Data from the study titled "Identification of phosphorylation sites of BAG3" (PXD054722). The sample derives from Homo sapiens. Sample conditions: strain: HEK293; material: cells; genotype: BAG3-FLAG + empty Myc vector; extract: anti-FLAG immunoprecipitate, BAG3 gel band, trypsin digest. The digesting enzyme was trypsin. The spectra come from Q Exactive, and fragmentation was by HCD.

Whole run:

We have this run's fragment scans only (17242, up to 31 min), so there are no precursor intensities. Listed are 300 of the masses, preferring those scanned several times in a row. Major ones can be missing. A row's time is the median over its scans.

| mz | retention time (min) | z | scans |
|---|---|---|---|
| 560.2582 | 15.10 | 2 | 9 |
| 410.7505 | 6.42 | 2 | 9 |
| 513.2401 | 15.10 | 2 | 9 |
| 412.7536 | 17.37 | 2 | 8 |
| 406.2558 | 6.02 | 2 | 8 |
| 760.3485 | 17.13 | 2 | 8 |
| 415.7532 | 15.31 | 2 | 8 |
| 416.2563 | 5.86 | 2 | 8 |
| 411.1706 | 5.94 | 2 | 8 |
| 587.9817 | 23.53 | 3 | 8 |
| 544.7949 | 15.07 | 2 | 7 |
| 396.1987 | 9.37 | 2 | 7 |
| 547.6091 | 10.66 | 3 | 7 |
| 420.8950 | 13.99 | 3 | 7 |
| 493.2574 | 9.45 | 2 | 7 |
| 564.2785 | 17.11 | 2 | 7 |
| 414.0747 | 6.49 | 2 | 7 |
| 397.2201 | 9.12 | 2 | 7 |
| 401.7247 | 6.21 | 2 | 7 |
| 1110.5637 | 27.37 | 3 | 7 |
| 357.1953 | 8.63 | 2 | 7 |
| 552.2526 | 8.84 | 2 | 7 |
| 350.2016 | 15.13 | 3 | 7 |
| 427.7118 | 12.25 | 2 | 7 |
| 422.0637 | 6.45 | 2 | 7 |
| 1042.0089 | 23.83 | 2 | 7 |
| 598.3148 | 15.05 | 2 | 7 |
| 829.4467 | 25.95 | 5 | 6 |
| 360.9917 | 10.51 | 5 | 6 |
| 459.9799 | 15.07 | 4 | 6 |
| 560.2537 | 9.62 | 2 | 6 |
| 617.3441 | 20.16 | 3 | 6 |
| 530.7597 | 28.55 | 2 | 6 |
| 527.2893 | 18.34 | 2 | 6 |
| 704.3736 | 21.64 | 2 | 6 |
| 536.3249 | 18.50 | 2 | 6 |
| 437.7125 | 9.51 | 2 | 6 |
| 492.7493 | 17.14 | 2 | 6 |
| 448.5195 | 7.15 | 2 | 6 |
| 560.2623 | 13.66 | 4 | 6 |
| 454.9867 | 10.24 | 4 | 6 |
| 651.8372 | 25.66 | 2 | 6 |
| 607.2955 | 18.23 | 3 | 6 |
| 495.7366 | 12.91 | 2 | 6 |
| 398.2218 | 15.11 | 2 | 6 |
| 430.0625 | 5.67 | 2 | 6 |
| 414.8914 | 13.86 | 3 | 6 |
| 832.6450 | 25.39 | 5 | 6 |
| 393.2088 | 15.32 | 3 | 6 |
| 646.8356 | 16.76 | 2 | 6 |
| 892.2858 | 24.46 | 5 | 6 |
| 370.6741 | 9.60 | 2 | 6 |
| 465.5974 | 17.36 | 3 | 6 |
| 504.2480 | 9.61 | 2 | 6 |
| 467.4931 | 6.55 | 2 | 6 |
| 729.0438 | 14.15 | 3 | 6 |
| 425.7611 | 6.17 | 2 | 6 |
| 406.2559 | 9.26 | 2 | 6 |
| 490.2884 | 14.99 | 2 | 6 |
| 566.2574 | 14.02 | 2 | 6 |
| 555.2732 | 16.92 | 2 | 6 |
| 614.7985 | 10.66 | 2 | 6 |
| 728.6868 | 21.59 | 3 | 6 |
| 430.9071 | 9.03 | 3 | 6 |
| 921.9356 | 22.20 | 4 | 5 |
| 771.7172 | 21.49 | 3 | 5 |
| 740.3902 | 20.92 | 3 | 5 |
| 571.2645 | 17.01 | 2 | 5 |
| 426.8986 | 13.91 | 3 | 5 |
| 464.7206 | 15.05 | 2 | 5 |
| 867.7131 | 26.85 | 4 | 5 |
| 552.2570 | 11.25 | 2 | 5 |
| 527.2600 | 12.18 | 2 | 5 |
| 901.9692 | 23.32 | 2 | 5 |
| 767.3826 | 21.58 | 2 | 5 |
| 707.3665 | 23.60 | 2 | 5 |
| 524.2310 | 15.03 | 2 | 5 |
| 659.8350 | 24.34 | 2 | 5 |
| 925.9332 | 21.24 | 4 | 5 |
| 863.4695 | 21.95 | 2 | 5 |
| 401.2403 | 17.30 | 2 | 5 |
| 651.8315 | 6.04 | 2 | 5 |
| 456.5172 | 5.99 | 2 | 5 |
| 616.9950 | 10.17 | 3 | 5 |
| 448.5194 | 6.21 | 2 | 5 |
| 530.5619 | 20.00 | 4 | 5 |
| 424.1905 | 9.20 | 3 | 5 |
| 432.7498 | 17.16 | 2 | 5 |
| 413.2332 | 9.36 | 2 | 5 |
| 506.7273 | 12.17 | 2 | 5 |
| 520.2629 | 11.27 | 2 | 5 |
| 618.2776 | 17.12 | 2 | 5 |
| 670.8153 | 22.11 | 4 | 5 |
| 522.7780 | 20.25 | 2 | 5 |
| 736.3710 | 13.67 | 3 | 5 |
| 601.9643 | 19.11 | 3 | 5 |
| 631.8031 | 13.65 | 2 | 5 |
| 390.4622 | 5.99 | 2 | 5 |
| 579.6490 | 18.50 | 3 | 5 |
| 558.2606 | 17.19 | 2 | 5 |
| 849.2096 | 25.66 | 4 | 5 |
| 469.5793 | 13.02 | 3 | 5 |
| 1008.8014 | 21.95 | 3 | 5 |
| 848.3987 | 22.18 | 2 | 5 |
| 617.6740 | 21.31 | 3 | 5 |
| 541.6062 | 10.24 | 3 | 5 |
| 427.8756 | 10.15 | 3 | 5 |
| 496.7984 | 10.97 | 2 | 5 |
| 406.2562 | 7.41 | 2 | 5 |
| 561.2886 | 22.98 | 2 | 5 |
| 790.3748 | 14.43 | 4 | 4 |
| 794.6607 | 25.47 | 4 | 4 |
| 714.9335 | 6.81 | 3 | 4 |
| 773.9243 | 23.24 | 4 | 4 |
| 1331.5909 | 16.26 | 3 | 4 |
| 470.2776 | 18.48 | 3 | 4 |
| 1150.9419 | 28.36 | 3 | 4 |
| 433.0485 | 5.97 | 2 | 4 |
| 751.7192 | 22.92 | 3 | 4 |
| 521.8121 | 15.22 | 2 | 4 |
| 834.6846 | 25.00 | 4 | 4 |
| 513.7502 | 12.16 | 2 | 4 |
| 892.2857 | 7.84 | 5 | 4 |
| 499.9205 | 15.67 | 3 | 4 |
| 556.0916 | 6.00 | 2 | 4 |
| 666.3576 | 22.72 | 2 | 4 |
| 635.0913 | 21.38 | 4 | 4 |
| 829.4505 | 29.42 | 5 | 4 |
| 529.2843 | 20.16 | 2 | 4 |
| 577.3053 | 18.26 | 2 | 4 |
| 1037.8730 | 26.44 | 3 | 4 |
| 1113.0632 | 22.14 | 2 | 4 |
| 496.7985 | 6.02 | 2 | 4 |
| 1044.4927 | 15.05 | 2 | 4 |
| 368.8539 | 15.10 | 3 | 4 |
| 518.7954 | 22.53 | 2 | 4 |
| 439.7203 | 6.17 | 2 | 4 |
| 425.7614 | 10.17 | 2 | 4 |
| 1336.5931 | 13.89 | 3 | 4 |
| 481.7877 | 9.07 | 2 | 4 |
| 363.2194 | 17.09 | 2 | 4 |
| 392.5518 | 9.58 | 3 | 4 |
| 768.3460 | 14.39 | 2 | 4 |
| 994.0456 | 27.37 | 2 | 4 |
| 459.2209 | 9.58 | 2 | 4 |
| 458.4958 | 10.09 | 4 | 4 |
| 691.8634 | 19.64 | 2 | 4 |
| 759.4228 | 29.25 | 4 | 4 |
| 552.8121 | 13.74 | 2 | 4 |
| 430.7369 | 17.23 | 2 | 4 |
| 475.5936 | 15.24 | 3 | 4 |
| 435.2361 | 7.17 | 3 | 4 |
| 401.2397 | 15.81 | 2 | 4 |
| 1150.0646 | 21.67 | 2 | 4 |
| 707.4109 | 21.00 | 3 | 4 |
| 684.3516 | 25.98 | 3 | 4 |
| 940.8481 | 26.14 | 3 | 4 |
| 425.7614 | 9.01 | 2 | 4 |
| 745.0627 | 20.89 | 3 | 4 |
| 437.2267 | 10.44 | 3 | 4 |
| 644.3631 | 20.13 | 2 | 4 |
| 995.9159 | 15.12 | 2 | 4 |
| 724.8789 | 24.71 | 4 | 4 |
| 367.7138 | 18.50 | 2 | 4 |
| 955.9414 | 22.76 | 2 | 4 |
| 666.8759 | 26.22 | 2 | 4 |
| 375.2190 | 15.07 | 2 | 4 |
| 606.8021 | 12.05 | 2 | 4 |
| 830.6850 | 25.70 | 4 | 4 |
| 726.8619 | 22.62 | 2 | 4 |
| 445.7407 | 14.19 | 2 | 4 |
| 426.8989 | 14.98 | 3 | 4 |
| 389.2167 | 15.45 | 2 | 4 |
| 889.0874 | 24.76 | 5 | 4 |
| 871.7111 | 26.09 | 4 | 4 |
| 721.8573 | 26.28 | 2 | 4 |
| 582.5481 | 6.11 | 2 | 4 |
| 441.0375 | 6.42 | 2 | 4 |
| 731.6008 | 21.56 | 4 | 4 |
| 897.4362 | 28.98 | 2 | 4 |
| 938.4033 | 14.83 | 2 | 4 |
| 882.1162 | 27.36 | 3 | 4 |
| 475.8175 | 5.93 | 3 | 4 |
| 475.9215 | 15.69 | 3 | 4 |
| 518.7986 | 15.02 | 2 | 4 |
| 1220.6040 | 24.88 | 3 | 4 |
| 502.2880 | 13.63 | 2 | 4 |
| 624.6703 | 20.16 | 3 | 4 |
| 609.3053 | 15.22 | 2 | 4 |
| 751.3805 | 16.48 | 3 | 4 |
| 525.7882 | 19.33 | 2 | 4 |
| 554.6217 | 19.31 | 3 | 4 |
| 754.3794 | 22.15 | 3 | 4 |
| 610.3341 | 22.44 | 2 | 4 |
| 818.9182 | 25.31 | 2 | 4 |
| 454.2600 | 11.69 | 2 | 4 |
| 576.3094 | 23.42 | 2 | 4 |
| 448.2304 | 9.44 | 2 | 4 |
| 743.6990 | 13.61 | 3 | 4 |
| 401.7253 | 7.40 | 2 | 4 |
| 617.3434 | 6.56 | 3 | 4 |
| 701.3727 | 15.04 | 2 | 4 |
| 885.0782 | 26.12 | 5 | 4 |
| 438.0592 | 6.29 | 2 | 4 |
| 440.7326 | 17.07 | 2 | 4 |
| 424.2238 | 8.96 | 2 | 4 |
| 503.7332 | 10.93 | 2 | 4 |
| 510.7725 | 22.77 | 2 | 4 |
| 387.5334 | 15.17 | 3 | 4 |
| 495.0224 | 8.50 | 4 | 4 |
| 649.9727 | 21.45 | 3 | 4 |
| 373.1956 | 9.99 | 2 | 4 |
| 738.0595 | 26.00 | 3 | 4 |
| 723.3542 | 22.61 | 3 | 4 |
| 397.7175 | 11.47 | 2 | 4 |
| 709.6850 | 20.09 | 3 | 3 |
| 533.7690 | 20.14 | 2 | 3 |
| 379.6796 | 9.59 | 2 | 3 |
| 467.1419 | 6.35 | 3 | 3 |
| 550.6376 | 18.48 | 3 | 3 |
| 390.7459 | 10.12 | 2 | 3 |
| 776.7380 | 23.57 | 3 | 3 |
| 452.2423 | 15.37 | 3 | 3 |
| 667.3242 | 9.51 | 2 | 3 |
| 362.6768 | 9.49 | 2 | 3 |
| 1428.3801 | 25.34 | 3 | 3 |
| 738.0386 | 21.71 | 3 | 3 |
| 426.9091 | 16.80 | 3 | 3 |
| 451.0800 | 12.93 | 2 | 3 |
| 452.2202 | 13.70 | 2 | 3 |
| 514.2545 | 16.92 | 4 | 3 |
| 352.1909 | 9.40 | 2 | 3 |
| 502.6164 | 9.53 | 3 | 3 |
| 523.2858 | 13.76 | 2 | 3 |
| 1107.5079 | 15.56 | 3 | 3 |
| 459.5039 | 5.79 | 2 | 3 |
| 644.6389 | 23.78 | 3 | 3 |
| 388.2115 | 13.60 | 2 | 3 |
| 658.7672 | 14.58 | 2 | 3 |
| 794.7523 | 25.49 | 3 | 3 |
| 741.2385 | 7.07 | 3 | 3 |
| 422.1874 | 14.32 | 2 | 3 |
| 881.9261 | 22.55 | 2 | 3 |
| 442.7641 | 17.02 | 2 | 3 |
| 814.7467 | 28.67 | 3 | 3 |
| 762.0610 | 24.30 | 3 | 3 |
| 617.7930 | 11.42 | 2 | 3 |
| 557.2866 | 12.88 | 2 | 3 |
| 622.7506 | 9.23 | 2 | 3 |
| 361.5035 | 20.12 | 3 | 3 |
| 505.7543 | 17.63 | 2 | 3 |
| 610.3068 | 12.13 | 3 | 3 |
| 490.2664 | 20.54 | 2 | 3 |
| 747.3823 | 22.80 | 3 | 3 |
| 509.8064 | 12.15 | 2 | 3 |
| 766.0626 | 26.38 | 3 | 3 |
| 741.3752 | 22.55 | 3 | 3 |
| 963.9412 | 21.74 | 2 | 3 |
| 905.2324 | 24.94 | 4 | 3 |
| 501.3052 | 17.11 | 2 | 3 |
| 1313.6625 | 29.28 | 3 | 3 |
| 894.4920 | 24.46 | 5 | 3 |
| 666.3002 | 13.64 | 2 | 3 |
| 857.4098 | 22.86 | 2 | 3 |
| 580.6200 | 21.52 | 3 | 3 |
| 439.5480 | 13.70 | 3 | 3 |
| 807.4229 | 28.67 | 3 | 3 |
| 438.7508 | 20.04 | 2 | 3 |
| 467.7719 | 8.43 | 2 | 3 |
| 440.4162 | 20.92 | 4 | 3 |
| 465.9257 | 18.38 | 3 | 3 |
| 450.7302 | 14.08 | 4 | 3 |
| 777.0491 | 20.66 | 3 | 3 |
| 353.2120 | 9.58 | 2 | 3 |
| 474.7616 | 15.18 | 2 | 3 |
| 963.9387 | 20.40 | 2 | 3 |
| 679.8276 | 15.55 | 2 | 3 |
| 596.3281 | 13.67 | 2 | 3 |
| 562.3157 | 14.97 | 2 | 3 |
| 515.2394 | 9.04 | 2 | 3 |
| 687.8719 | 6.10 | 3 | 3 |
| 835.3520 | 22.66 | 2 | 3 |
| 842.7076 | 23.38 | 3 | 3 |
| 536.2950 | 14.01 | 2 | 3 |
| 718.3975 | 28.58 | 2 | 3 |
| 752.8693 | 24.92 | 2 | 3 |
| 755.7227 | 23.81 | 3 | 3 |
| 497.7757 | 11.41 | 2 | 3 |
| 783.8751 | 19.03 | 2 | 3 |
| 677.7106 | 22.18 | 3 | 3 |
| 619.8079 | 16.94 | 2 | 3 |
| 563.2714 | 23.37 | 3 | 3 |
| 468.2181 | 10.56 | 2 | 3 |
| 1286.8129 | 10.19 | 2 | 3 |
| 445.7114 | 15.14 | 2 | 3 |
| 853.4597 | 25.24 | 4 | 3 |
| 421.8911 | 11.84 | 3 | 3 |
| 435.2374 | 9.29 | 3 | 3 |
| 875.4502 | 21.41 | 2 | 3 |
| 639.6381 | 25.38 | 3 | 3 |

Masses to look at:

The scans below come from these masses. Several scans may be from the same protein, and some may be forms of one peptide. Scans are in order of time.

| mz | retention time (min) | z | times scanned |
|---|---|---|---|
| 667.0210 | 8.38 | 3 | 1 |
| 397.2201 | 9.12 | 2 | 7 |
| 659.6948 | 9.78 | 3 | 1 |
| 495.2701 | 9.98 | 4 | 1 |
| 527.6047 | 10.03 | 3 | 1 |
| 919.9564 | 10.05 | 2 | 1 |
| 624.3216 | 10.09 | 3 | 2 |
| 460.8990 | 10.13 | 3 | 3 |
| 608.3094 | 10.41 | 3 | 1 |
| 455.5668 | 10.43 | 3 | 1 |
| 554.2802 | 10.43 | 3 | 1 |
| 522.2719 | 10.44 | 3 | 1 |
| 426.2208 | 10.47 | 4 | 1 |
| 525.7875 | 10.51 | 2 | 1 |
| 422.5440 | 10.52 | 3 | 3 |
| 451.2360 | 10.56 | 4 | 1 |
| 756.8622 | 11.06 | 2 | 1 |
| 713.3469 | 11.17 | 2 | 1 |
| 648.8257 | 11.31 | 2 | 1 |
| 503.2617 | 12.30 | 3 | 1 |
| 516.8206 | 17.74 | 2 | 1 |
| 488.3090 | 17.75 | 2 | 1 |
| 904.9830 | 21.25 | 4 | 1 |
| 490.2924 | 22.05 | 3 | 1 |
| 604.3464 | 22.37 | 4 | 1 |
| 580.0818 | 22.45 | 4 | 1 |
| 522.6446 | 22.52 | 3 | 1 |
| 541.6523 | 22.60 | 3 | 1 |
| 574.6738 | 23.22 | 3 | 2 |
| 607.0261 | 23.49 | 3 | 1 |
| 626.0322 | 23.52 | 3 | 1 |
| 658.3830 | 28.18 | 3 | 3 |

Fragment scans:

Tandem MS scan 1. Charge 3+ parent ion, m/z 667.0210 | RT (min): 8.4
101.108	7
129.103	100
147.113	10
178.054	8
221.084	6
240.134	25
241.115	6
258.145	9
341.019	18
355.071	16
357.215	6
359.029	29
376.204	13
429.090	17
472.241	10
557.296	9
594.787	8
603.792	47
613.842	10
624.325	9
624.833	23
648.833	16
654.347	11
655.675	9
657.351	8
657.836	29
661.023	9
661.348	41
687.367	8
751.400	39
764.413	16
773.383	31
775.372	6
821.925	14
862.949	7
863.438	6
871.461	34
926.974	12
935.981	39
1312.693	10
Candidate peptides: no confident match

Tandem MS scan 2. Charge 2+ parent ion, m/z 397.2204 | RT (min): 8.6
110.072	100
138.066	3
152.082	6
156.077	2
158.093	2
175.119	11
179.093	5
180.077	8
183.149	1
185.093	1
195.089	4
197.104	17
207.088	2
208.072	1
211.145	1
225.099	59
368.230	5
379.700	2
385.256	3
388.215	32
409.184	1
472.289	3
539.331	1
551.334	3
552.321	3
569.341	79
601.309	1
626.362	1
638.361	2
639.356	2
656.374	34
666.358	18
Candidate peptides:
* HSPSPIR, probability 0.99
From: BAG family molecular chaperone regulator 3 (BAG3, O95817) (or a close relative)
What each peak is: immonium H (110.072) | y5 (569.341) | b2 (225.099) | y6 (656.374) | prec-H2O++ (388.215) | a2 (197.104) | y1 (175.119) | y3-NH3 (368.230) | y5-H2O (551.334) | y4 (472.289) | y5-NH3 (552.321) | y3 (385.256) | b2-H2O (207.088) | y1-NH3 (158.093) | y6-H2O (638.361) | b6-H2O (601.309) | internal PI-CO (183.149) | internal PI (211.145) | b4 (409.184) | internal SP (185.093)

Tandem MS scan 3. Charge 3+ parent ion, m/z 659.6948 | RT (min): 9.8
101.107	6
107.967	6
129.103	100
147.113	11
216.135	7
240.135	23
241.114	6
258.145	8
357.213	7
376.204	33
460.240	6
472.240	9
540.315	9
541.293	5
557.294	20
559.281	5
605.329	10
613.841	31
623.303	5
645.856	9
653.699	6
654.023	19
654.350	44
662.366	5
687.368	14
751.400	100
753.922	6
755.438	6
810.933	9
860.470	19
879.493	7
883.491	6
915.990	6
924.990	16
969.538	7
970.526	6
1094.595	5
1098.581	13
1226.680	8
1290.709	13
Candidate peptides:
* KEVDSKPVSQKPPPPSEK, probability 0.99
From: BAG family molecular chaperone regulator 3 (BAG3, O95817)
What each peak is: y7 (751.400) | y1-H2O (129.103) | y6 (654.350) | y7++ (376.204) | b11++ (613.841) | b2-H2O (240.135) | y5 (557.294) | y16++ (860.470) | prec-NH3+++ (654.023) | y17++ (924.990) | b6 (687.368) | b10 (1098.581) | y12 (1290.709) | y1 (147.113) | b11-NH3++ (605.329) | internal PVSQK (540.315) | y12++ (645.856) | b4 (472.240) | y15++ (810.933) | b2 (258.145) | b11 (1226.680) | y8 (879.493) | b3 (357.213) | internal SK (216.135) | b8 (883.491) | b17++ (915.990) | b9 (970.526) | a1 (101.107) | y4 (460.240) | y10 (1094.595) | b12++ (662.366)

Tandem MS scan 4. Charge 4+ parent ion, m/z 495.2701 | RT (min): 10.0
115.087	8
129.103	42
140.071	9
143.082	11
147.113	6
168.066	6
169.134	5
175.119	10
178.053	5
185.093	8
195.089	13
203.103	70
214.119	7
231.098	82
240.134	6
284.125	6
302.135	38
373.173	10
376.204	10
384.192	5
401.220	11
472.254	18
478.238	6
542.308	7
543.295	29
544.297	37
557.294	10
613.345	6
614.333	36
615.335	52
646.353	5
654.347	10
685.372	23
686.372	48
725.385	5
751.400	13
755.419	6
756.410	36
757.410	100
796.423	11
Candidate peptides:
* KEVDSKPVSQ(+0.98)KPPPPSEK, probability 0.50
* KEVDSKPVSQKPPPPSEK selected as M+1, probability 0.15
The extra dalton could be deamidation or an isotope peak.
From: BAG family molecular chaperone regulator 3 (BAG3, O95817), if the peptide is right
What each peak is, assuming the first: y1-H2O (129.103) | b11++ (614.333) | y7 (751.400) | y7++ (376.204) | y5 (557.294) | y6 (654.347) | y1 (147.113) | b2-H2O (240.134) | y12++ (646.353)

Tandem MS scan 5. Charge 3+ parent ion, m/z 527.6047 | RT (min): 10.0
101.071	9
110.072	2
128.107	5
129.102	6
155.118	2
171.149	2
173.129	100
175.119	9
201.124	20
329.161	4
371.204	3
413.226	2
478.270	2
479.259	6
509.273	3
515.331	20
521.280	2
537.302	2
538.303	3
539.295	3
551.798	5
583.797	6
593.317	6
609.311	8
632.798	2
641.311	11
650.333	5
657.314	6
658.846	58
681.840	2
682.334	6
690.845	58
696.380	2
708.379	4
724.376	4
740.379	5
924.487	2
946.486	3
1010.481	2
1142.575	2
Candidate peptides:
* TVVDRPQQPM(+15.99)THR, probability 0.99
From: BAG family molecular chaperone regulator 3 (BAG3, O95817)
What each peak is: a2 (173.129) | y11-CH4SO++ (658.846) | y11++ (690.845) | b2 (201.124) | y10++ (641.311) | immonium Q (101.071) | y1 (175.119) | y10-CH4SO++ (609.311) | y5 (657.314) | y11-NH3++ (682.334) | y5-CH4SO (593.317) | y9++ (583.797) | y9-CH4SO++ (551.798) | y12++ (740.379) | y12-CH4SO++ (708.379) | y5++ (329.161) | internal VDR (371.204) | y8-CH4SO (946.486) | y8 (1010.481) | immonium H (110.072) | y11-H2O++ (681.840) | y10-NH3++ (632.798) | y3 (413.226) | b8 (924.487)

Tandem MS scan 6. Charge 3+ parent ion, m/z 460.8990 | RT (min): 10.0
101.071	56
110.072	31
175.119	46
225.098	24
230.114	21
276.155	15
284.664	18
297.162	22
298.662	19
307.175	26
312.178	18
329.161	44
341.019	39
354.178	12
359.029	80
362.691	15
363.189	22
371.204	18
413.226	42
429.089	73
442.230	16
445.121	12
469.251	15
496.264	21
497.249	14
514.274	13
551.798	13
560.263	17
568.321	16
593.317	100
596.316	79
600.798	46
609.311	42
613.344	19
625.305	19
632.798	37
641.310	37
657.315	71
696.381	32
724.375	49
Against scan 5, this peptide measures about 200.12 Da lighter. Shared peaks include that scan's y1, y3, y5, y5++ and y10++. Moved by the same mass: that scan's b8 to 724.375 (b6 here).
Candidate peptides:
* VDRPQQPM(+15.99)THR, probability 0.99
From: BAG family molecular chaperone regulator 3 (BAG3, O95817)
What each peak is: y5-CH4SO (593.317) | b5 (596.316) | y5 (657.315) | immonium Q (101.071) | b6 (724.375) | y1 (175.119) | y5++ (329.161) | y3 (413.226) | y10-CH4SO++ (609.311) | y10++ (641.310) | y10-NH3++ (632.798) | a6 (696.381) | immonium H (110.072) | y5-CH4SO++ (297.162) | y4-CH4SO (496.264) | b5++ (298.662) | y2 (312.178) | b3 (371.204) | y4 (560.263) | a5 (568.321) | b6++ (362.691) | internal DRPQ (497.249) | b3-NH3 (354.178)

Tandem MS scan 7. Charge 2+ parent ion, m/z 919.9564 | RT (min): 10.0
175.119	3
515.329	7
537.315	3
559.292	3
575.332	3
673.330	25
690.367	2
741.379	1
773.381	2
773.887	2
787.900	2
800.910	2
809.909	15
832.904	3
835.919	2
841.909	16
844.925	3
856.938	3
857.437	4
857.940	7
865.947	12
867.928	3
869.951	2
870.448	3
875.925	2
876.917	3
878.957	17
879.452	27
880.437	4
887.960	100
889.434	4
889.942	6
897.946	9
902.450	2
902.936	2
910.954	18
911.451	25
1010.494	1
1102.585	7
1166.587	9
Candidate peptides: none found

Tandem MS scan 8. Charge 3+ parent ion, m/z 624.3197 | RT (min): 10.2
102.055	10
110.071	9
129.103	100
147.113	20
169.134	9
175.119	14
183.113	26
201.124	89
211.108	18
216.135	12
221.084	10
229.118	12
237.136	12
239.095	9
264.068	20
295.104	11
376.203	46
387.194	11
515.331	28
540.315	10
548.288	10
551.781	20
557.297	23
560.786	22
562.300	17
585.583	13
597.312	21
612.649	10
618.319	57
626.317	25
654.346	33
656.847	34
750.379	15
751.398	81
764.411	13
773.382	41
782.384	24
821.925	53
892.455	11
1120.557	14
Candidate peptides: unassigned

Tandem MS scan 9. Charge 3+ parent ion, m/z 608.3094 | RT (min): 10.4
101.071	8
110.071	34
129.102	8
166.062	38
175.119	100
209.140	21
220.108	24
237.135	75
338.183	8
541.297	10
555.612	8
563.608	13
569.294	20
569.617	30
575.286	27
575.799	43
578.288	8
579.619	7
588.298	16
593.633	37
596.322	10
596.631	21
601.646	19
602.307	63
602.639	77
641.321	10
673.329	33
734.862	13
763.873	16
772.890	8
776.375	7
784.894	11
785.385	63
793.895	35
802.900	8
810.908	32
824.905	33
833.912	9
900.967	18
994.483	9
Candidate peptides:
* VHTVVDRPQQPMTHR + a sodium ion in place of a proton (+21.982 Da) (site open), probability 0.40
From: BAG family molecular chaperone regulator 3 (BAG3, O95817), if the peptide is right
What each peak is: y1 (175.119) | prec-NH3+++ (602.639) | b2 (237.135) | y13-NH3++ (785.385) | prec-H2O+++ (602.307) | y9++ (575.799) | y13++ (793.895) | immonium H (110.071) | b6 (673.329) | b14++ (824.905) | y14+++ (575.286) | a2 (209.140) | y12-NH3++ (734.862) | y13-H2O++ (784.894) | y5 (641.321) | y8 (994.483) | b3 (338.183) | immonium Q (101.071)

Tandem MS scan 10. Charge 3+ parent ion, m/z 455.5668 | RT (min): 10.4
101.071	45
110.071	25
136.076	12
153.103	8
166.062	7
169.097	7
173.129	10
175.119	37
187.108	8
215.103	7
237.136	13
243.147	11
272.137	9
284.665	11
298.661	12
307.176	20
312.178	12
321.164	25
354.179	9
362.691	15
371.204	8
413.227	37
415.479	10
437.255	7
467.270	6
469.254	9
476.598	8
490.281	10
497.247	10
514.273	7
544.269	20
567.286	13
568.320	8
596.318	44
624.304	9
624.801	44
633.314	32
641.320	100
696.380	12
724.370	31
Against scan 6, the neutral mass is about 16.00 Da lighter. Shared peaks include that scan's b3, b5, b5++, b6, b6++, y1, y2 and y3. Shifted by that mass, divided by the ion's charge: scan 6's y4 to 544.269, y5 to 641.320, y5++ to 321.164, y10++ to 633.314.
Candidate peptides:
* VDRPQQPMTHR, probability 0.99
From: BAG family molecular chaperone regulator 3 (BAG3, O95817)
What each peak is: y5 (641.320) | immonium Q (101.071) | b5 (596.318) | y10-NH3++ (624.801) | y1 (175.119) | y3 (413.227) | y10++ (633.314) | b6 (724.370) | y5++ (321.164) | immonium H (110.071) | y4 (544.269) | b6++ (362.691) | y9-NH3++ (567.286) | b5++ (298.661) | y2 (312.178) | a6 (696.380) | internal DRPQ (497.247) | b3-NH3 (354.179) | internal DR (272.137) | a2 (187.108) | b3 (371.204) | a5 (568.320) | b2 (215.103)

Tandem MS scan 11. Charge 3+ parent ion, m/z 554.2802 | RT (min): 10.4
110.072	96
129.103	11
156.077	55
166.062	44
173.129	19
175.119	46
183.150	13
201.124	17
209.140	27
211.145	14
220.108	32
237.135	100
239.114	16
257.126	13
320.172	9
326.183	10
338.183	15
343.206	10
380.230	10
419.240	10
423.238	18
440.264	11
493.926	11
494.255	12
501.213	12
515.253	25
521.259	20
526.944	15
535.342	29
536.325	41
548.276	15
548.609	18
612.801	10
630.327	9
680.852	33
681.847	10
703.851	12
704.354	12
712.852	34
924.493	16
Candidate peptides:
* VHTVVDRPQQPM(+15.99)TH, probability 0.99
From: BAG family molecular chaperone regulator 3 (BAG3, O95817)
What each peak is: b2 (237.135) | immonium H (110.072) | y1 (156.077) | b5 (536.325) | y12++ (712.852) | y12-CH4SO++ (680.852) | a2 (209.140) | y13+++ (521.259) | internal TV-CO (173.129) | prec-NH3+++ (548.609) | internal TV (201.124) | y2-H2O (239.114) | b3 (338.183) | prec-H2O+++ (548.276) | y2 (257.126) | y12-H2O++ M+1 (704.354) | y12-H2O++ (703.851) | y4 (501.213) | b4-H2O (419.240) | y10++ (612.801) | b6++ (326.183) | b3-H2O (320.172)

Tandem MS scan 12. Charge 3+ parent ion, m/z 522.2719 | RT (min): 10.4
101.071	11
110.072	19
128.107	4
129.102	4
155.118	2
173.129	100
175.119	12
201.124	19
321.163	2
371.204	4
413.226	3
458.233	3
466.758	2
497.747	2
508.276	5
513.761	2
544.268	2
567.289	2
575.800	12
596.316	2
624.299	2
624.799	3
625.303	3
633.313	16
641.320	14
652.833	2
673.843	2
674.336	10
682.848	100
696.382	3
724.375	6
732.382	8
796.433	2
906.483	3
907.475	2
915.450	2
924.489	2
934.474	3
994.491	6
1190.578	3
Compared with scan 5, this peptide measures about 16.00 Da lighter. Recurring here: scan 5's b2, b8, y1 and y3. Moved by the same mass, divided by the ion's charge: that scan's y5 to 641.320, y5++ to 321.163, y8 to 994.491, y9++ to 575.800, y10++ to 633.313.
Candidate peptides:
* TVVDRPQQPMTHR, probability 0.99
From: BAG family molecular chaperone regulator 3 (BAG3, O95817)
What each peak is: a2 (173.129) | y11++ (682.848) | immonium H (110.072) | b2 (201.124) | y10++ (633.313) | y5 (641.320) | y9++ (575.800) | y1 (175.119) | immonium Q (101.071) | y11-NH3++ (674.336) | y12++ (732.382) | y8 (994.491) | internal VDR (371.204) | b8-H2O (906.483) | y10-NH3++ M+1 (625.303) | y3 (413.226) | y10-NH3++ (624.799) | y9-NH3++ (567.289) | y5++ (321.163) | y11-H2O++ (673.843) | y4 (544.268) | b7 (796.433) | b8 (924.489) | y5-NH3 (624.299) | y8++ (497.747)

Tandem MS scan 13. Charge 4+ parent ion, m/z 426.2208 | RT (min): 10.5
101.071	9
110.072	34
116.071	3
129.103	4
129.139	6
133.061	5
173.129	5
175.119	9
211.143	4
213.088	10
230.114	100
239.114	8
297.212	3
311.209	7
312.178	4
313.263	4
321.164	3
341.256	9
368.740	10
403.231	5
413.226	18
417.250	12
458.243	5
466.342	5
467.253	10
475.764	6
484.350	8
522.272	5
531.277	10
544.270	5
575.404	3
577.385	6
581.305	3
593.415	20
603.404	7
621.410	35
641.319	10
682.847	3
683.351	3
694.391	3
Relative to scan 12, this peptide measures about 137.06 Da heavier. Shared peaks include scan 12's y1, y3, y4, y5, y5++ and y11++.
Candidate peptides:
* HTVVDRPQQPMTHR, probability 0.99
From: BAG family molecular chaperone regulator 3 (BAG3, O95817)
What each peak is: immonium H (110.072) | y3 (413.226) | b9++ (531.277) | b8++ (467.253) | y5 (641.319) | y1 (175.119) | immonium Q (101.071) | b2 (239.114) | y13+++ (522.272) | y4 (544.270) | b8-H2O++ (458.243) | y2 (312.178) | y11++ M+1 (683.351) | y11++ (682.847) | y5++ (321.164)

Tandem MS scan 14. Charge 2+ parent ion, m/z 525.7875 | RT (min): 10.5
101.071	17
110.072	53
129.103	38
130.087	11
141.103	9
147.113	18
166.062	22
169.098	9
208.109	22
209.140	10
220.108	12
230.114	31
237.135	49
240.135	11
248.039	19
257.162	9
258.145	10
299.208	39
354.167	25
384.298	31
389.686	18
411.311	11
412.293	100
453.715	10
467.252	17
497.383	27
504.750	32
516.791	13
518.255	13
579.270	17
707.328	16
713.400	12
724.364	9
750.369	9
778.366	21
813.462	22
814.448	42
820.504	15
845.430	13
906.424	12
Candidate peptides:
* VHTVVDRPQ, probability 0.25
From: BAG family molecular chaperone regulator 3 (BAG3, O95817), if the peptide is right
What each peak is: immonium H (110.072) | b2 (237.135) | y7 (814.448) | y8-H2O++ (467.252) | immonium Q (101.071) | prec-H2O++ (516.791) | y6 (713.400) | a2 (209.140)

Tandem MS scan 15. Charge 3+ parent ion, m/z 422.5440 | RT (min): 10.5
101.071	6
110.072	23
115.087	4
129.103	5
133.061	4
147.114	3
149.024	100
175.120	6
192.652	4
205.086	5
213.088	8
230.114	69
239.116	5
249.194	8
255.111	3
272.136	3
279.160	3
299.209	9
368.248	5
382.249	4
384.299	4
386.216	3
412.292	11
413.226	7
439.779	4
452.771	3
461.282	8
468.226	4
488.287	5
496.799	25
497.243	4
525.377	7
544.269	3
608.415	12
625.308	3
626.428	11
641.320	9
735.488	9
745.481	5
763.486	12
Relative to scan 10, this peptide measures about 99.07 Da lighter. Shared peaks include scan 10's y1, y3, y4 and y5. Moved by the same mass: that scan's b3 to 272.136 (b2 here), b5 to 497.243 (b4 here), b6 to 625.308 (b5 here).
Candidate peptides:
* DRPQQPMTHR, probability 0.90
From: BAG family molecular chaperone regulator 3 (BAG3, O95817)
What each peak is: immonium H (110.072) | y5 (641.320) | y3 (413.226) | immonium Q (101.071) | y1 (175.120) | b4 (497.243) | b2 (272.136) | b5 (625.308) | b2-NH3 (255.111) | y4 (544.269)

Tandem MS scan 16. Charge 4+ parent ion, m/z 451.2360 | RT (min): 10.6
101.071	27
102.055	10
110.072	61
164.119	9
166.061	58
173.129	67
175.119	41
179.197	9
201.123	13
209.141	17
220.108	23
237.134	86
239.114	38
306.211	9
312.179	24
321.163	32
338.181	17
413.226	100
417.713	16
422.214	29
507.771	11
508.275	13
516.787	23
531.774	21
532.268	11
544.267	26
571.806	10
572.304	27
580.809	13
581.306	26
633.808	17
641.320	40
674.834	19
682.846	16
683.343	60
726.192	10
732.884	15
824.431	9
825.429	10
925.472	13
Relative to scan 13, this peptide measures about 100.06 Da heavier. The peaks in common include that scan's y1, y2, y3, y4, y5 and y5++. Shifted by that mass, divided by the ion's charge: that scan's b9++ to 581.306 (b10++ here), y11++ to 732.884 (y12++ here).
Candidate peptides:
* VHTVVDRPQQ(+0.98)PMTHR, probability 0.75
* VHTVVDRPQ(+0.98)QPMTHR, probability 0.20
Localization is not certain.
From: BAG family molecular chaperone regulator 3 (BAG3, O95817)
What each peak is, assuming the first: y3 (413.226) | b2 (237.134) | internal TV-CO (173.129) | immonium H (110.072) | y11++ (683.343) | y1 (175.119) | y5 (641.320) | internal HT (239.114) | y5++ (321.163) | immonium Q (101.071) | b10-H2O++ (572.304) | b10++ (581.306) | y4 (544.267) | y2 (312.179) | b9++ (516.787) | y11-NH3++ (674.834) | a2 (209.141) | b3 (338.181) | y10++ (633.808) | y12++ (732.884) | internal TV (201.123) | b9-NH3++ (508.275) | b9-H2O++ (507.771)

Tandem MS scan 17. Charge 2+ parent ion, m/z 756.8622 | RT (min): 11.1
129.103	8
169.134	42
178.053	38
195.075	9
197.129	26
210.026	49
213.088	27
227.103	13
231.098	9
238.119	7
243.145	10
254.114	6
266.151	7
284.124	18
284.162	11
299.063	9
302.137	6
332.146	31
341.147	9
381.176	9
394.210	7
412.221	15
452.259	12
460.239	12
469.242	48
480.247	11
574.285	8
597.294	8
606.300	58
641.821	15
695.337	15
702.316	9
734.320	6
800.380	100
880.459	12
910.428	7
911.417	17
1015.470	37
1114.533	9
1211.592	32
Candidate peptides:
* ETAPVSQPENKPES, probability 0.99
From: BAG family molecular chaperone regulator 3 (BAG3, O95817)
What each peak is: y7 (800.380) | y11++ (606.300) | internal PENK (469.242) | internal PV-CO (169.134) | y9 (1015.470) | y11 (1211.592) | y3 (332.146) | b2-H2O (213.088) | internal PV (197.129) | b3-H2O (284.124) | y8-NH3 (911.417) | internal PVSQ (412.221) | y12++ (641.821) | b7-H2O (695.337) | internal PE (227.103) | y4 (460.239) | internal PVS (284.162) | b5-H2O (480.247) | internal NK (243.145) | b4-H2O (381.176) | y10 (1114.533) | b2 (231.098) | internal PEN (341.147) | y11-H2O++ (597.294) | y5 (574.285) | y8-H2O (910.428) | internal PVS-H2O (266.151) | b3 (302.137)

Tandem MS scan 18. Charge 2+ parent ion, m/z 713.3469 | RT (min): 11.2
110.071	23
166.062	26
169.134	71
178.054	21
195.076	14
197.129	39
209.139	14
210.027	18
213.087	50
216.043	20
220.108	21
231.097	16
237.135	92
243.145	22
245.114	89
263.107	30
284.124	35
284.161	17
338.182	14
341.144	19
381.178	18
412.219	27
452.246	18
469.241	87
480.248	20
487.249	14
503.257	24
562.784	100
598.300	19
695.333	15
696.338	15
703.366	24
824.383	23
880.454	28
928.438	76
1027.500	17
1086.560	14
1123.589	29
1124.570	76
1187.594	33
Compared with scan 17, the neutral mass is about 87.03 Da lighter. Shared peaks include that scan's b2. Shifted by that mass: scan 17's y3 to 245.114 (y2 here), y5 to 487.249 (y4 here), y9 to 928.438 (y8 here), y10 to 1027.500 (y9 here), y11 to 1124.570 (y10 here).
Candidate peptides:
* ETAPVSQPENKPE, probability 0.99
From: BAG family molecular chaperone regulator 3 (BAG3, O95817)
What each peak is: y10++ (562.784) | y2 (245.114) | y4-H2O (469.241) | y10 (1124.570) | y8 (928.438) | internal PV-CO (169.134) | b2-H2O (213.087) | internal PV (197.129) | b3-H2O (284.124) | internal PVSQ (412.219) | y7-NH3 (824.383) | internal NK (243.145) | b5-H2O (480.248) | internal PEN (341.144) | y11++ (598.300) | b4-H2O (381.178) | internal PVS (284.161) | y9 (1027.500) | b2 (231.097) | b7-H2O (695.333) | y4 (487.249)

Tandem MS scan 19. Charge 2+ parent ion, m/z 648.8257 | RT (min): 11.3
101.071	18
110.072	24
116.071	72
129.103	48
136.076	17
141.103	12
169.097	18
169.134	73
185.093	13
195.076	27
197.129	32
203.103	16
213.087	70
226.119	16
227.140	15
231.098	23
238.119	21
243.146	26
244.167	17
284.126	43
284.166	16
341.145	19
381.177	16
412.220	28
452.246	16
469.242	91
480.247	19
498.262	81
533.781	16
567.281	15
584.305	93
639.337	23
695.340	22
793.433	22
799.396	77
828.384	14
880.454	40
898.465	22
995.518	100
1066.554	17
Against scan 18, this peptide measures about 129.04 Da lighter. Recurring here: scan 18's b2. Moved by the same mass, divided by the ion's charge: that scan's y2 to 116.071 (y1 here), y8 to 799.396 (y7 here), y9 to 898.465 (y8 here), y10 to 995.518 (y9 here), y11++ to 533.781 (y10++ here).
Candidate peptides:
* ETAPVSQPENKP, probability 0.99
From: BAG family molecular chaperone regulator 3 (BAG3, O95817)
What each peak is: y9 (995.518) | y5 (584.305) | y4-H2O (469.242) | y7 (799.396) | internal PV-CO (169.134) | y1 (116.071) | b2-H2O (213.087) | b3-H2O (284.126) | y8-H2O (880.454) | internal PV (197.129) | internal PVSQ (412.220) | internal NK (243.146) | b2 (231.098) | y8 (898.465) | b7-H2O (695.340) | b5-H2O (480.247) | internal PEN (341.145) | internal AP (169.097) | immonium Q (101.071) | y2 (244.167) | y10 (1066.554) | a2 (203.103) | internal QP (226.119) | b4-H2O (381.177) | y10++ (533.781) | b6-H2O (567.281) | y2-NH3 (227.140) | internal AP-CO (141.103)

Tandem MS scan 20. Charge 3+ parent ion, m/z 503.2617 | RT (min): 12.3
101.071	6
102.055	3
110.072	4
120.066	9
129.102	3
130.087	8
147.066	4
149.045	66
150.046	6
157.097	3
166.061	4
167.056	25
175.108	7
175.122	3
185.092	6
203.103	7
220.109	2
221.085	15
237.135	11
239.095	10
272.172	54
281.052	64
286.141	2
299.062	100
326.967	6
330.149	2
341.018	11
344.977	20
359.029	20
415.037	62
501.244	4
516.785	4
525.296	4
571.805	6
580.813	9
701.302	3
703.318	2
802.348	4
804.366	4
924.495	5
Candidate peptides:
* VHTVVDRPQQPMT, probability 0.75
From: BAG family molecular chaperone regulator 3 (BAG3, O95817), if the peptide is right
What each peak is: b2 (237.135) | b10++ (580.813) | y1 (120.066) | immonium Q (101.071) | b10-H2O++ (571.805) | b9++ (516.785) | immonium H (110.072) | y1-H2O (102.055) | y3-H2O (330.149)

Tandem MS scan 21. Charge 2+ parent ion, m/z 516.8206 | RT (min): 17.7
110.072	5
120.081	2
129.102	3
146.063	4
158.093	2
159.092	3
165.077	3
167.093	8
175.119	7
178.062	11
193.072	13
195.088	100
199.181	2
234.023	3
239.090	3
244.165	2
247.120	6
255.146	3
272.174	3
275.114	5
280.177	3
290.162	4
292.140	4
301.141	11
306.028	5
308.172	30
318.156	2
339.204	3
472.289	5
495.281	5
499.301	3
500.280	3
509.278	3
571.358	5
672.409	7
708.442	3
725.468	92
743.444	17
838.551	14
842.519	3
Candidate peptides:
* GHIPIQVIR, probability 0.60
From: BAG family molecular chaperone regulator 3 (BAG3, O95817), if the peptide is right
What each peak is: b2 (195.088) | y6 (725.468) | b3 (308.172) | y7 (838.551) | a2 (167.093) | y1 (175.119) | immonium H (110.072) | b3-H2O (290.162) | internal PIQ (339.204) | y6-NH3 (708.442) | a3 (280.177) | y1-NH3 (158.093)

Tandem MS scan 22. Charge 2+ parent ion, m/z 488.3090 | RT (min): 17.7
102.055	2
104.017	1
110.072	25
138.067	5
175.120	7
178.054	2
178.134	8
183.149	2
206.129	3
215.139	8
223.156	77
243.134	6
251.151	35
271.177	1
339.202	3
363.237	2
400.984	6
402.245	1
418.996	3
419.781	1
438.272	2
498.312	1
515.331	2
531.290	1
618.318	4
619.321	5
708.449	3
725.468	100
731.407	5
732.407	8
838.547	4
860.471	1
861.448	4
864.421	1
Candidate peptides:
* HIPIQVIR, probability 0.95
From: BAG family molecular chaperone regulator 3 (BAG3, O95817)
What each peak is: y6 (725.468) | a2 (223.156) | b2 (251.151) | immonium H (110.072) | y1 (175.120) | y7 (838.547) | internal PIQ (339.202) | y6-NH3 (708.449) | internal PIQV (438.272) | y6++ (363.237) | y4 (515.331) | y2-NH3 (271.177) | y7++ (419.781)

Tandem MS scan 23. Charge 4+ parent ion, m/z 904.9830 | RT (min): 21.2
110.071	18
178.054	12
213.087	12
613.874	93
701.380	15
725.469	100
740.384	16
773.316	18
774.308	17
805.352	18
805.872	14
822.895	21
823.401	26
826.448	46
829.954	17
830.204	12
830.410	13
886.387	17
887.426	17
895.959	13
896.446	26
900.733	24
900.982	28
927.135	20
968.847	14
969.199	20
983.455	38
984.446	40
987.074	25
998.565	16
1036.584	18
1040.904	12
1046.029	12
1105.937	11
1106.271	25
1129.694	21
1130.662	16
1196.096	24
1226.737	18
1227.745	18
Candidate peptides:
* ETAPVSQPENKPESKPGPVGPELPPGHIPIQVIR + a sodium ion in place of a proton (+21.982 Da) (site open), probability 0.40
From: BAG family molecular chaperone regulator 3 (BAG3, O95817), if the peptide is right
What each peak is: y6 (725.469) | y11++ (613.874) | prec-NH3++++ M+1 (900.982) | b15++ M+1 (823.401) | y31+++ M+1 (1106.271) | y19++ (987.074) | b23++ (1196.096) | prec-NH3++++ (900.733) | b15++ (822.895) | y10 (1129.694) | b27+++ (927.135) | y11 M+1 (1227.745) | immonium H (110.071) | y11 (1226.737) | b2-H2O (213.087) | y31+++ (1105.937)

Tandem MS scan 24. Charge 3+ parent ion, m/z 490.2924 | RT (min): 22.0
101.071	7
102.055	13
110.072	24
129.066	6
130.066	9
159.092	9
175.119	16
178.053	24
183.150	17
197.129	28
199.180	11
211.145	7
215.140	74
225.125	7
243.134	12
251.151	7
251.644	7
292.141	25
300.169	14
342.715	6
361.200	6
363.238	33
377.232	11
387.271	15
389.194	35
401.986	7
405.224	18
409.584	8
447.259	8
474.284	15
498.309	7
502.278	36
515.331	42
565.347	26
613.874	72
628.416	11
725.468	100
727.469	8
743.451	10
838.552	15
Relative to scan 22, this peptide measures about 493.25 Da heavier. Shared peaks include that scan's y1, y4, y6, y6++ and y7.
Candidate peptides:
* ELPPGHIPIQVIR, probability 0.99
From: BAG family molecular chaperone regulator 3 (BAG3, O95817)
What each peak is: y6 (725.468) | a2 (215.140) | y11++ (613.874) | y4 (515.331) | internal PPGHI (502.278) | internal PPGH (389.194) | y6++ (363.238) | y10++ (565.347) | internal PGH (292.141) | immonium H (110.072) | internal PGHI (405.224) | internal LP-CO (183.150) | y1 (175.119) | y3 (387.271) | y7 (838.552) | a1 (102.055) | b2 (243.134) | y5 (628.416) | y10+++ (377.232) | y11+++ (409.584) | internal LP (211.145) | b2-H2O (225.125) | immonium Q (101.071) | internal HI (251.151) | y4-NH3 (498.309)

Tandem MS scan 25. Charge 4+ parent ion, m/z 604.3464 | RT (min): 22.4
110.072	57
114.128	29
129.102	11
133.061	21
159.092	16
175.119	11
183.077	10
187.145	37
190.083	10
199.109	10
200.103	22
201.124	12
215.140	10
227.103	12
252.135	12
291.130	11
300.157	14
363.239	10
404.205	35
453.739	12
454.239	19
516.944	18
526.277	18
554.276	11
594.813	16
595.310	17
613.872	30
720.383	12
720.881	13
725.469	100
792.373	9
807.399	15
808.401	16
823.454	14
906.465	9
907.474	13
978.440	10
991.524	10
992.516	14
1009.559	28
Relative to scan 24, the neutral mass is about 945.50 Da heavier. Recurring here: scan 24's y1, y6, y6++ and y11++.
Candidate peptides:
* PESKPGPVGPELPPGHIPIQVIR, probability 0.70
From: BAG family molecular chaperone regulator 3 (BAG3, O95817), if the peptide is right
What each peak is: y6 (725.469) | immonium H (110.072) | y11++ (613.872) | b16+++ (526.277) | b12++ M+1 (595.310) | b12++ (594.813) | b15++ M+1 (720.881) | b15++ (720.383) | internal PGP (252.135) | b2 (227.103) | y1 (175.119) | y6++ (363.239) | a2 (199.109)

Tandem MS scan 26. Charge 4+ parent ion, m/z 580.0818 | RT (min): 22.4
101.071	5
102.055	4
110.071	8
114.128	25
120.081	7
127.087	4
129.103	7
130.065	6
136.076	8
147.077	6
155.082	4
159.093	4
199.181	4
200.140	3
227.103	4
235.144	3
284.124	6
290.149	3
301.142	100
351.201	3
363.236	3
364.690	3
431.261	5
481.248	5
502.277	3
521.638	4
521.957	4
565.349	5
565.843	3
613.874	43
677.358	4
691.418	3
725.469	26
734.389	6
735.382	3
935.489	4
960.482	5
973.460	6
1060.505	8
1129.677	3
Against scan 24, the neutral mass is about 848.44 Da heavier. Shared peaks include that scan's y6, y6++, y10++ and y11++.
Candidate peptides:
* ESKPGPVGPELPPGHIPIQVIR, probability 0.60
From: BAG family molecular chaperone regulator 3 (BAG3, O95817), if the peptide is right
What each peak is: y11++ (613.874) | y6 (725.469) | immonium H (110.071) | b8-H2O (734.389) | internal GPE (284.124) | b5-H2O (481.248) | immonium Q (101.071) | b10-H2O (960.482) | y10++ (565.349) | a1 (102.055) | b7-H2O (677.358) | y6++ (363.236) | internal PPGHI (502.277) | y10 (1129.677) | internal PGPV (351.201)

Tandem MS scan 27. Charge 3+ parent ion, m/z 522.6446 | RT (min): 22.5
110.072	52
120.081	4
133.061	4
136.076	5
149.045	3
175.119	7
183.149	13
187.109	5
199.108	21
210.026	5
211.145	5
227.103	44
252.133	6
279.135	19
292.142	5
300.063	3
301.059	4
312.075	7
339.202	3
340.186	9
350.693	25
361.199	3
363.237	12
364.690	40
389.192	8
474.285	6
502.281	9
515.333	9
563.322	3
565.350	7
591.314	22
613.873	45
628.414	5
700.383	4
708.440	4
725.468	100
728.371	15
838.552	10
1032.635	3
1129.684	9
Against scan 24, the neutral mass is about 97.06 Da heavier. Recurring here: that scan's y1, y4, y5, y6, y6++, y7, y10++ and y11++. Moved by the same mass: scan 24's b2 to 340.186 (b3 here).
Candidate peptides:
* PELPPGHIPIQVIR, probability 0.99
From: BAG family molecular chaperone regulator 3 (BAG3, O95817)
What each peak is: y6 (725.468) | immonium H (110.072) | y11++ (613.873) | b2 (227.103) | b7++ (364.690) | b6 (591.314) | a2 (199.108) | b7 (728.371) | internal LP-CO (183.149) | y6++ (363.237) | y7 (838.552) | b3 (340.186) | y4 (515.333) | internal PPGHI (502.281) | y10 (1129.684) | internal PPGH (389.192) | y1 (175.119) | y10++ (565.350) | internal PPG (252.133) | internal LP (211.145) | internal PGH (292.142) | y5 (628.414) | y6-NH3 (708.440) | a7 (700.383) | internal PIQ (339.202) | y9 (1032.635) | a6 (563.322)

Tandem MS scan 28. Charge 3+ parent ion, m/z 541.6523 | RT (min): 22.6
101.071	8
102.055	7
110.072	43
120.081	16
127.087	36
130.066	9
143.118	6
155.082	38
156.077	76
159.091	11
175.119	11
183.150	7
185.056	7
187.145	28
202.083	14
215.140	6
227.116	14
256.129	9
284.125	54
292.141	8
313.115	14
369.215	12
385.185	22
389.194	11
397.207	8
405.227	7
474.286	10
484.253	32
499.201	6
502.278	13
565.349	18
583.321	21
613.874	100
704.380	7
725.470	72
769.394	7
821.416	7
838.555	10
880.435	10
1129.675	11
Against scan 27, the neutral mass is about 57.02 Da heavier. Shared peaks include that scan's y1, y6, y7, y10++ and y11++. Moved by the same mass: scan 27's b2 to 284.125 (b3 here), b3 to 397.207 (b4 here).
Candidate peptides:
* GPELPPGHIPIQVIR, probability 0.99
From: BAG family molecular chaperone regulator 3 (BAG3, O95817)
What each peak is: y11++ (613.874) | y6 (725.470) | b3 (284.125) | immonium H (110.072) | b2 (155.082) | a2 (127.087) | y10++ (565.349) | internal PPGHI (502.278) | a4 (369.215) | internal PPGH (389.194) | y1 (175.119) | y7 (838.555) | a3 (256.129) | immonium Q (101.071) | b4 (397.207) | internal PGH (292.141) | internal PGHI (405.227) | immonium E (102.055)

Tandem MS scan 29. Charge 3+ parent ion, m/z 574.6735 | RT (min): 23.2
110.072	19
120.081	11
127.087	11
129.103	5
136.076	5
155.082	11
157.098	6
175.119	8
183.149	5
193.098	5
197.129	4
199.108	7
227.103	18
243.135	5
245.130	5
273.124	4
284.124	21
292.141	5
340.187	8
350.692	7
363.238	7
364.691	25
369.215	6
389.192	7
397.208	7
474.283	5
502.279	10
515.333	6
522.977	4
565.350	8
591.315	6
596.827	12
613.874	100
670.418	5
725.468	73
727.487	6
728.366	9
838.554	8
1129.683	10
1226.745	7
Relative to scan 28, this peptide measures about 99.06 Da heavier. Shared peaks include scan 28's y1, y6, y7, y10++ and y11++.
Candidate peptides:
* VGPELPPGHIPIQVIR, probability 0.99
From: BAG family molecular chaperone regulator 3 (BAG3, O95817)
What each peak is: y11++ (613.874) | y6 (725.468) | internal GPE (284.124) | immonium H (110.072) | internal PE (227.103) | internal GP-CO (127.087) | internal GP (155.082) | y10 (1129.683) | internal PPGHI (502.279) | y1 (175.119) | y7 (838.554) | y10++ (565.350) | internal PEL (340.187) | y6++ (363.238) | internal GPEL (397.208) | internal PPGH (389.192) | y11 (1226.745) | internal PE-CO (199.108) | y4 (515.333) | b2 (157.098) | internal PELPPG (591.315) | a2 (129.103) | internal PGH (292.141) | internal EL (243.135) | y12++ (670.418)

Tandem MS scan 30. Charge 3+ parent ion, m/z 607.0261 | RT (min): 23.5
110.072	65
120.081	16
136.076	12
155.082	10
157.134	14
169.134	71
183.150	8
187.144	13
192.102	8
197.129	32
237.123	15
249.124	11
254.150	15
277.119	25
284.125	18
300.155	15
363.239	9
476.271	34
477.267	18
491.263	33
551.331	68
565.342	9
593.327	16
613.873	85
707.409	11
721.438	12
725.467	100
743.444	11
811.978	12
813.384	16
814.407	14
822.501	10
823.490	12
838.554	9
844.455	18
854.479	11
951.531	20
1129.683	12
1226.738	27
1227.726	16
Compared with scan 29, the neutral mass is about 97.06 Da heavier. The peaks in common include scan 29's y6, y6++, y7, y10, y10++, y11 and y11++. Shifted by that mass: that scan's b2 to 254.150 (b3 here).
Candidate peptides:
* PVGPELPPGHIPIQVIR, probability 0.90
From: BAG family molecular chaperone regulator 3 (BAG3, O95817)
What each peak is: y6 (725.467) | y11++ (613.873) | a2 (169.134) | immonium H (110.072) | b10++ (491.263) | b2 (197.129) | y11 (1226.738) | b9 (844.455) | internal GPE (284.125) | b6 (593.327) | b3 (254.150) | y10 (1129.683) | y15++ (811.978) | internal GP (155.082) | y6++ (363.239) | y7 (838.554) | y10++ (565.342)

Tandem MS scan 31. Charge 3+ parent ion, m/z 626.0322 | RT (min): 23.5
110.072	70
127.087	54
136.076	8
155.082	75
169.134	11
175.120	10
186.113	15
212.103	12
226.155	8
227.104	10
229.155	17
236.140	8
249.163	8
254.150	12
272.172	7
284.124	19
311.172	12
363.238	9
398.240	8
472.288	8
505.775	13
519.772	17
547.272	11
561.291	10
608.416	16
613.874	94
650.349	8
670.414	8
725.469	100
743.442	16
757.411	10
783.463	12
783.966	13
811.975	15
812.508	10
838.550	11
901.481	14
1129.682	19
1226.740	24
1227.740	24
Compared with scan 30, this peptide measures about 57.02 Da heavier. Recurring here: that scan's y6, y6++, y7, y10, y11, y11++ and y15++. Shifted by that mass, divided by the ion's charge: scan 30's b2 to 254.150 (b3 here), b3 to 311.172 (b4 here), b6 to 650.349 (b7 here), b9 to 901.481 (b10 here), b10++ to 519.772 (b11++ here).
Candidate peptides:
* GPVGPELPPGHIPIQVIR, probability 0.99
From: BAG family molecular chaperone regulator 3 (BAG3, O95817)
What each peak is: y6 (725.469) | y11++ (613.874) | b2 (155.082) | immonium H (110.072) | a2 (127.087) | y11 M+1 (1227.740) | y11 (1226.740) | internal GPE (284.124) | y10 (1129.682) | b11++ (519.772) | y15++ (811.975) | b10 (901.481) | y14++ M+1 (783.966) | b3 (254.150) | b4 (311.172) | y14++ (783.463) | y7 (838.550) | internal PE (227.104) | y1 (175.120) | y6++ (363.238) | a3 (226.155) | y12++ (670.414) | b3-H2O (236.140) | b7 (650.349)

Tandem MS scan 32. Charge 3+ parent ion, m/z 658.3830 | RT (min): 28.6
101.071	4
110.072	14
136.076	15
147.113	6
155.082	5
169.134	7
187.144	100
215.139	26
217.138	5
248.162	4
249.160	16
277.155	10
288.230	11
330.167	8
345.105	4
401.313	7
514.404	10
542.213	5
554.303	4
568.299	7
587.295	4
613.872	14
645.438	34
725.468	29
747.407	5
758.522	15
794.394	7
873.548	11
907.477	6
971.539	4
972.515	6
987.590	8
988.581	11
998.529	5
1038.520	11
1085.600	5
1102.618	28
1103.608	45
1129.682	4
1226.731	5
Relative to scan 31, this peptide measures about 97.05 Da heavier. Recurring here: that scan's y6, y10, y11 and y11++. Shifted by that mass, divided by the ion's charge: scan 31's b7 to 747.407 (b8 here), b10 to 998.529 (b11 here), b11++ to 568.299 (b12++ here).
Candidate peptides:
* PGPVGPELPPGHIPIQVIR, probability 0.90
From: BAG family molecular chaperone regulator 3 (BAG3, O95817)
What each peak is: y6 (725.468) | immonium H (110.072) | y11++ (613.872) | b12++ (568.299) | y11 (1226.731) | b2 (155.082) | b11 (998.529) | b8 (747.407) | immonium Q (101.071) | y10 (1129.682)

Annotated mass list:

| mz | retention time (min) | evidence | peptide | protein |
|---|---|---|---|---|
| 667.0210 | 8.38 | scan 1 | unknown | - |
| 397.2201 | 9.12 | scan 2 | HSPSPIR | BAG3 (or a close relative) |
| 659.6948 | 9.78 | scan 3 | KEVDSKPVSQKPPPPSEK | BAG3 |
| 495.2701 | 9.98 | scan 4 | KEVDSKPVSQ(+0.98)KPPPPSEK (only a guess) | BAG3, if the peptide is right |
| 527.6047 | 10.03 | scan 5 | TVVDRPQQPM(+15.99)THR | BAG3 |
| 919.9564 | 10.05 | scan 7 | unknown | - |
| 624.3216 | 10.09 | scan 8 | unknown | - |
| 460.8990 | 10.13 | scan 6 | VDRPQQPM(+15.99)THR | BAG3 |
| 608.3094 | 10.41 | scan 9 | VHTVVDRPQQPMTHR and a sodium ion in place of a proton (+21.982 Da), position not fixed by the fragments (only a guess) | BAG3, if the peptide is right |
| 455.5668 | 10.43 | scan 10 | VDRPQQPMTHR | BAG3 |
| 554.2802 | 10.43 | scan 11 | VHTVVDRPQQPM(+15.99)TH | BAG3 |
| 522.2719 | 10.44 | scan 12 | TVVDRPQQPMTHR | BAG3 |
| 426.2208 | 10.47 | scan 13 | HTVVDRPQQPMTHR | BAG3 |
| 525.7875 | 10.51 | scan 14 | VHTVVDRPQ (only a guess) | BAG3, if the peptide is right |
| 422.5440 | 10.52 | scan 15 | DRPQQPMTHR | BAG3 |
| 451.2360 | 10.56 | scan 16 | VHTVVDRPQQ(+0.98)PMTHR (site uncertain) | BAG3 |
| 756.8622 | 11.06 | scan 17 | ETAPVSQPENKPES | BAG3 |
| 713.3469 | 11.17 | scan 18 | ETAPVSQPENKPE | BAG3 |
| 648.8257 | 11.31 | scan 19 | ETAPVSQPENKP | BAG3 |
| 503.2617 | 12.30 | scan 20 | VHTVVDRPQQPMT (uncertain) | BAG3, if the peptide is right |
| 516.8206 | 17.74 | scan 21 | GHIPIQVIR (uncertain) | BAG3, if the peptide is right |
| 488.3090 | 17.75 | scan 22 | HIPIQVIR | BAG3 |
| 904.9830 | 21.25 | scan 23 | ETAPVSQPENKPESKPGPVGPELPPGHIPIQVIR + a sodium ion in place of a proton (+21.982 Da) (site open) (only a guess) | BAG3, if the peptide is right |
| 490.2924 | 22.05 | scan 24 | ELPPGHIPIQVIR | BAG3 |
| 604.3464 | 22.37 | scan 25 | PESKPGPVGPELPPGHIPIQVIR (uncertain) | BAG3, if the peptide is right |
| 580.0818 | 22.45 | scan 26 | ESKPGPVGPELPPGHIPIQVIR (uncertain) | BAG3, if the peptide is right |
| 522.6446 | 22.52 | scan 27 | PELPPGHIPIQVIR | BAG3 |
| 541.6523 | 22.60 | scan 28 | GPELPPGHIPIQVIR | BAG3 |
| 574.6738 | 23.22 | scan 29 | VGPELPPGHIPIQVIR | BAG3 |
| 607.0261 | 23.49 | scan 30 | PVGPELPPGHIPIQVIR | BAG3 |
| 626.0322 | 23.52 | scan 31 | GPVGPELPPGHIPIQVIR | BAG3 |
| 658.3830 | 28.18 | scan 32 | PGPVGPELPPGHIPIQVIR | BAG3 |

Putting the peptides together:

- Scans 2, 3, 5, 6, 10, 11, 12, 13, 15, 16, 17, 18, 19, 22, 24, 27, 28, 29, 30, 31 and 32: 19 peptides of BAG family molecular chaperone regulator 3 (BAG3, O95817). These scans cover residues 288-323 and 325-361 of its 575 residues. 1 of the peptides could also come from a close relative. Scans 4, 9, 14, 20, 21, 23, 25 and 26 may belong here too.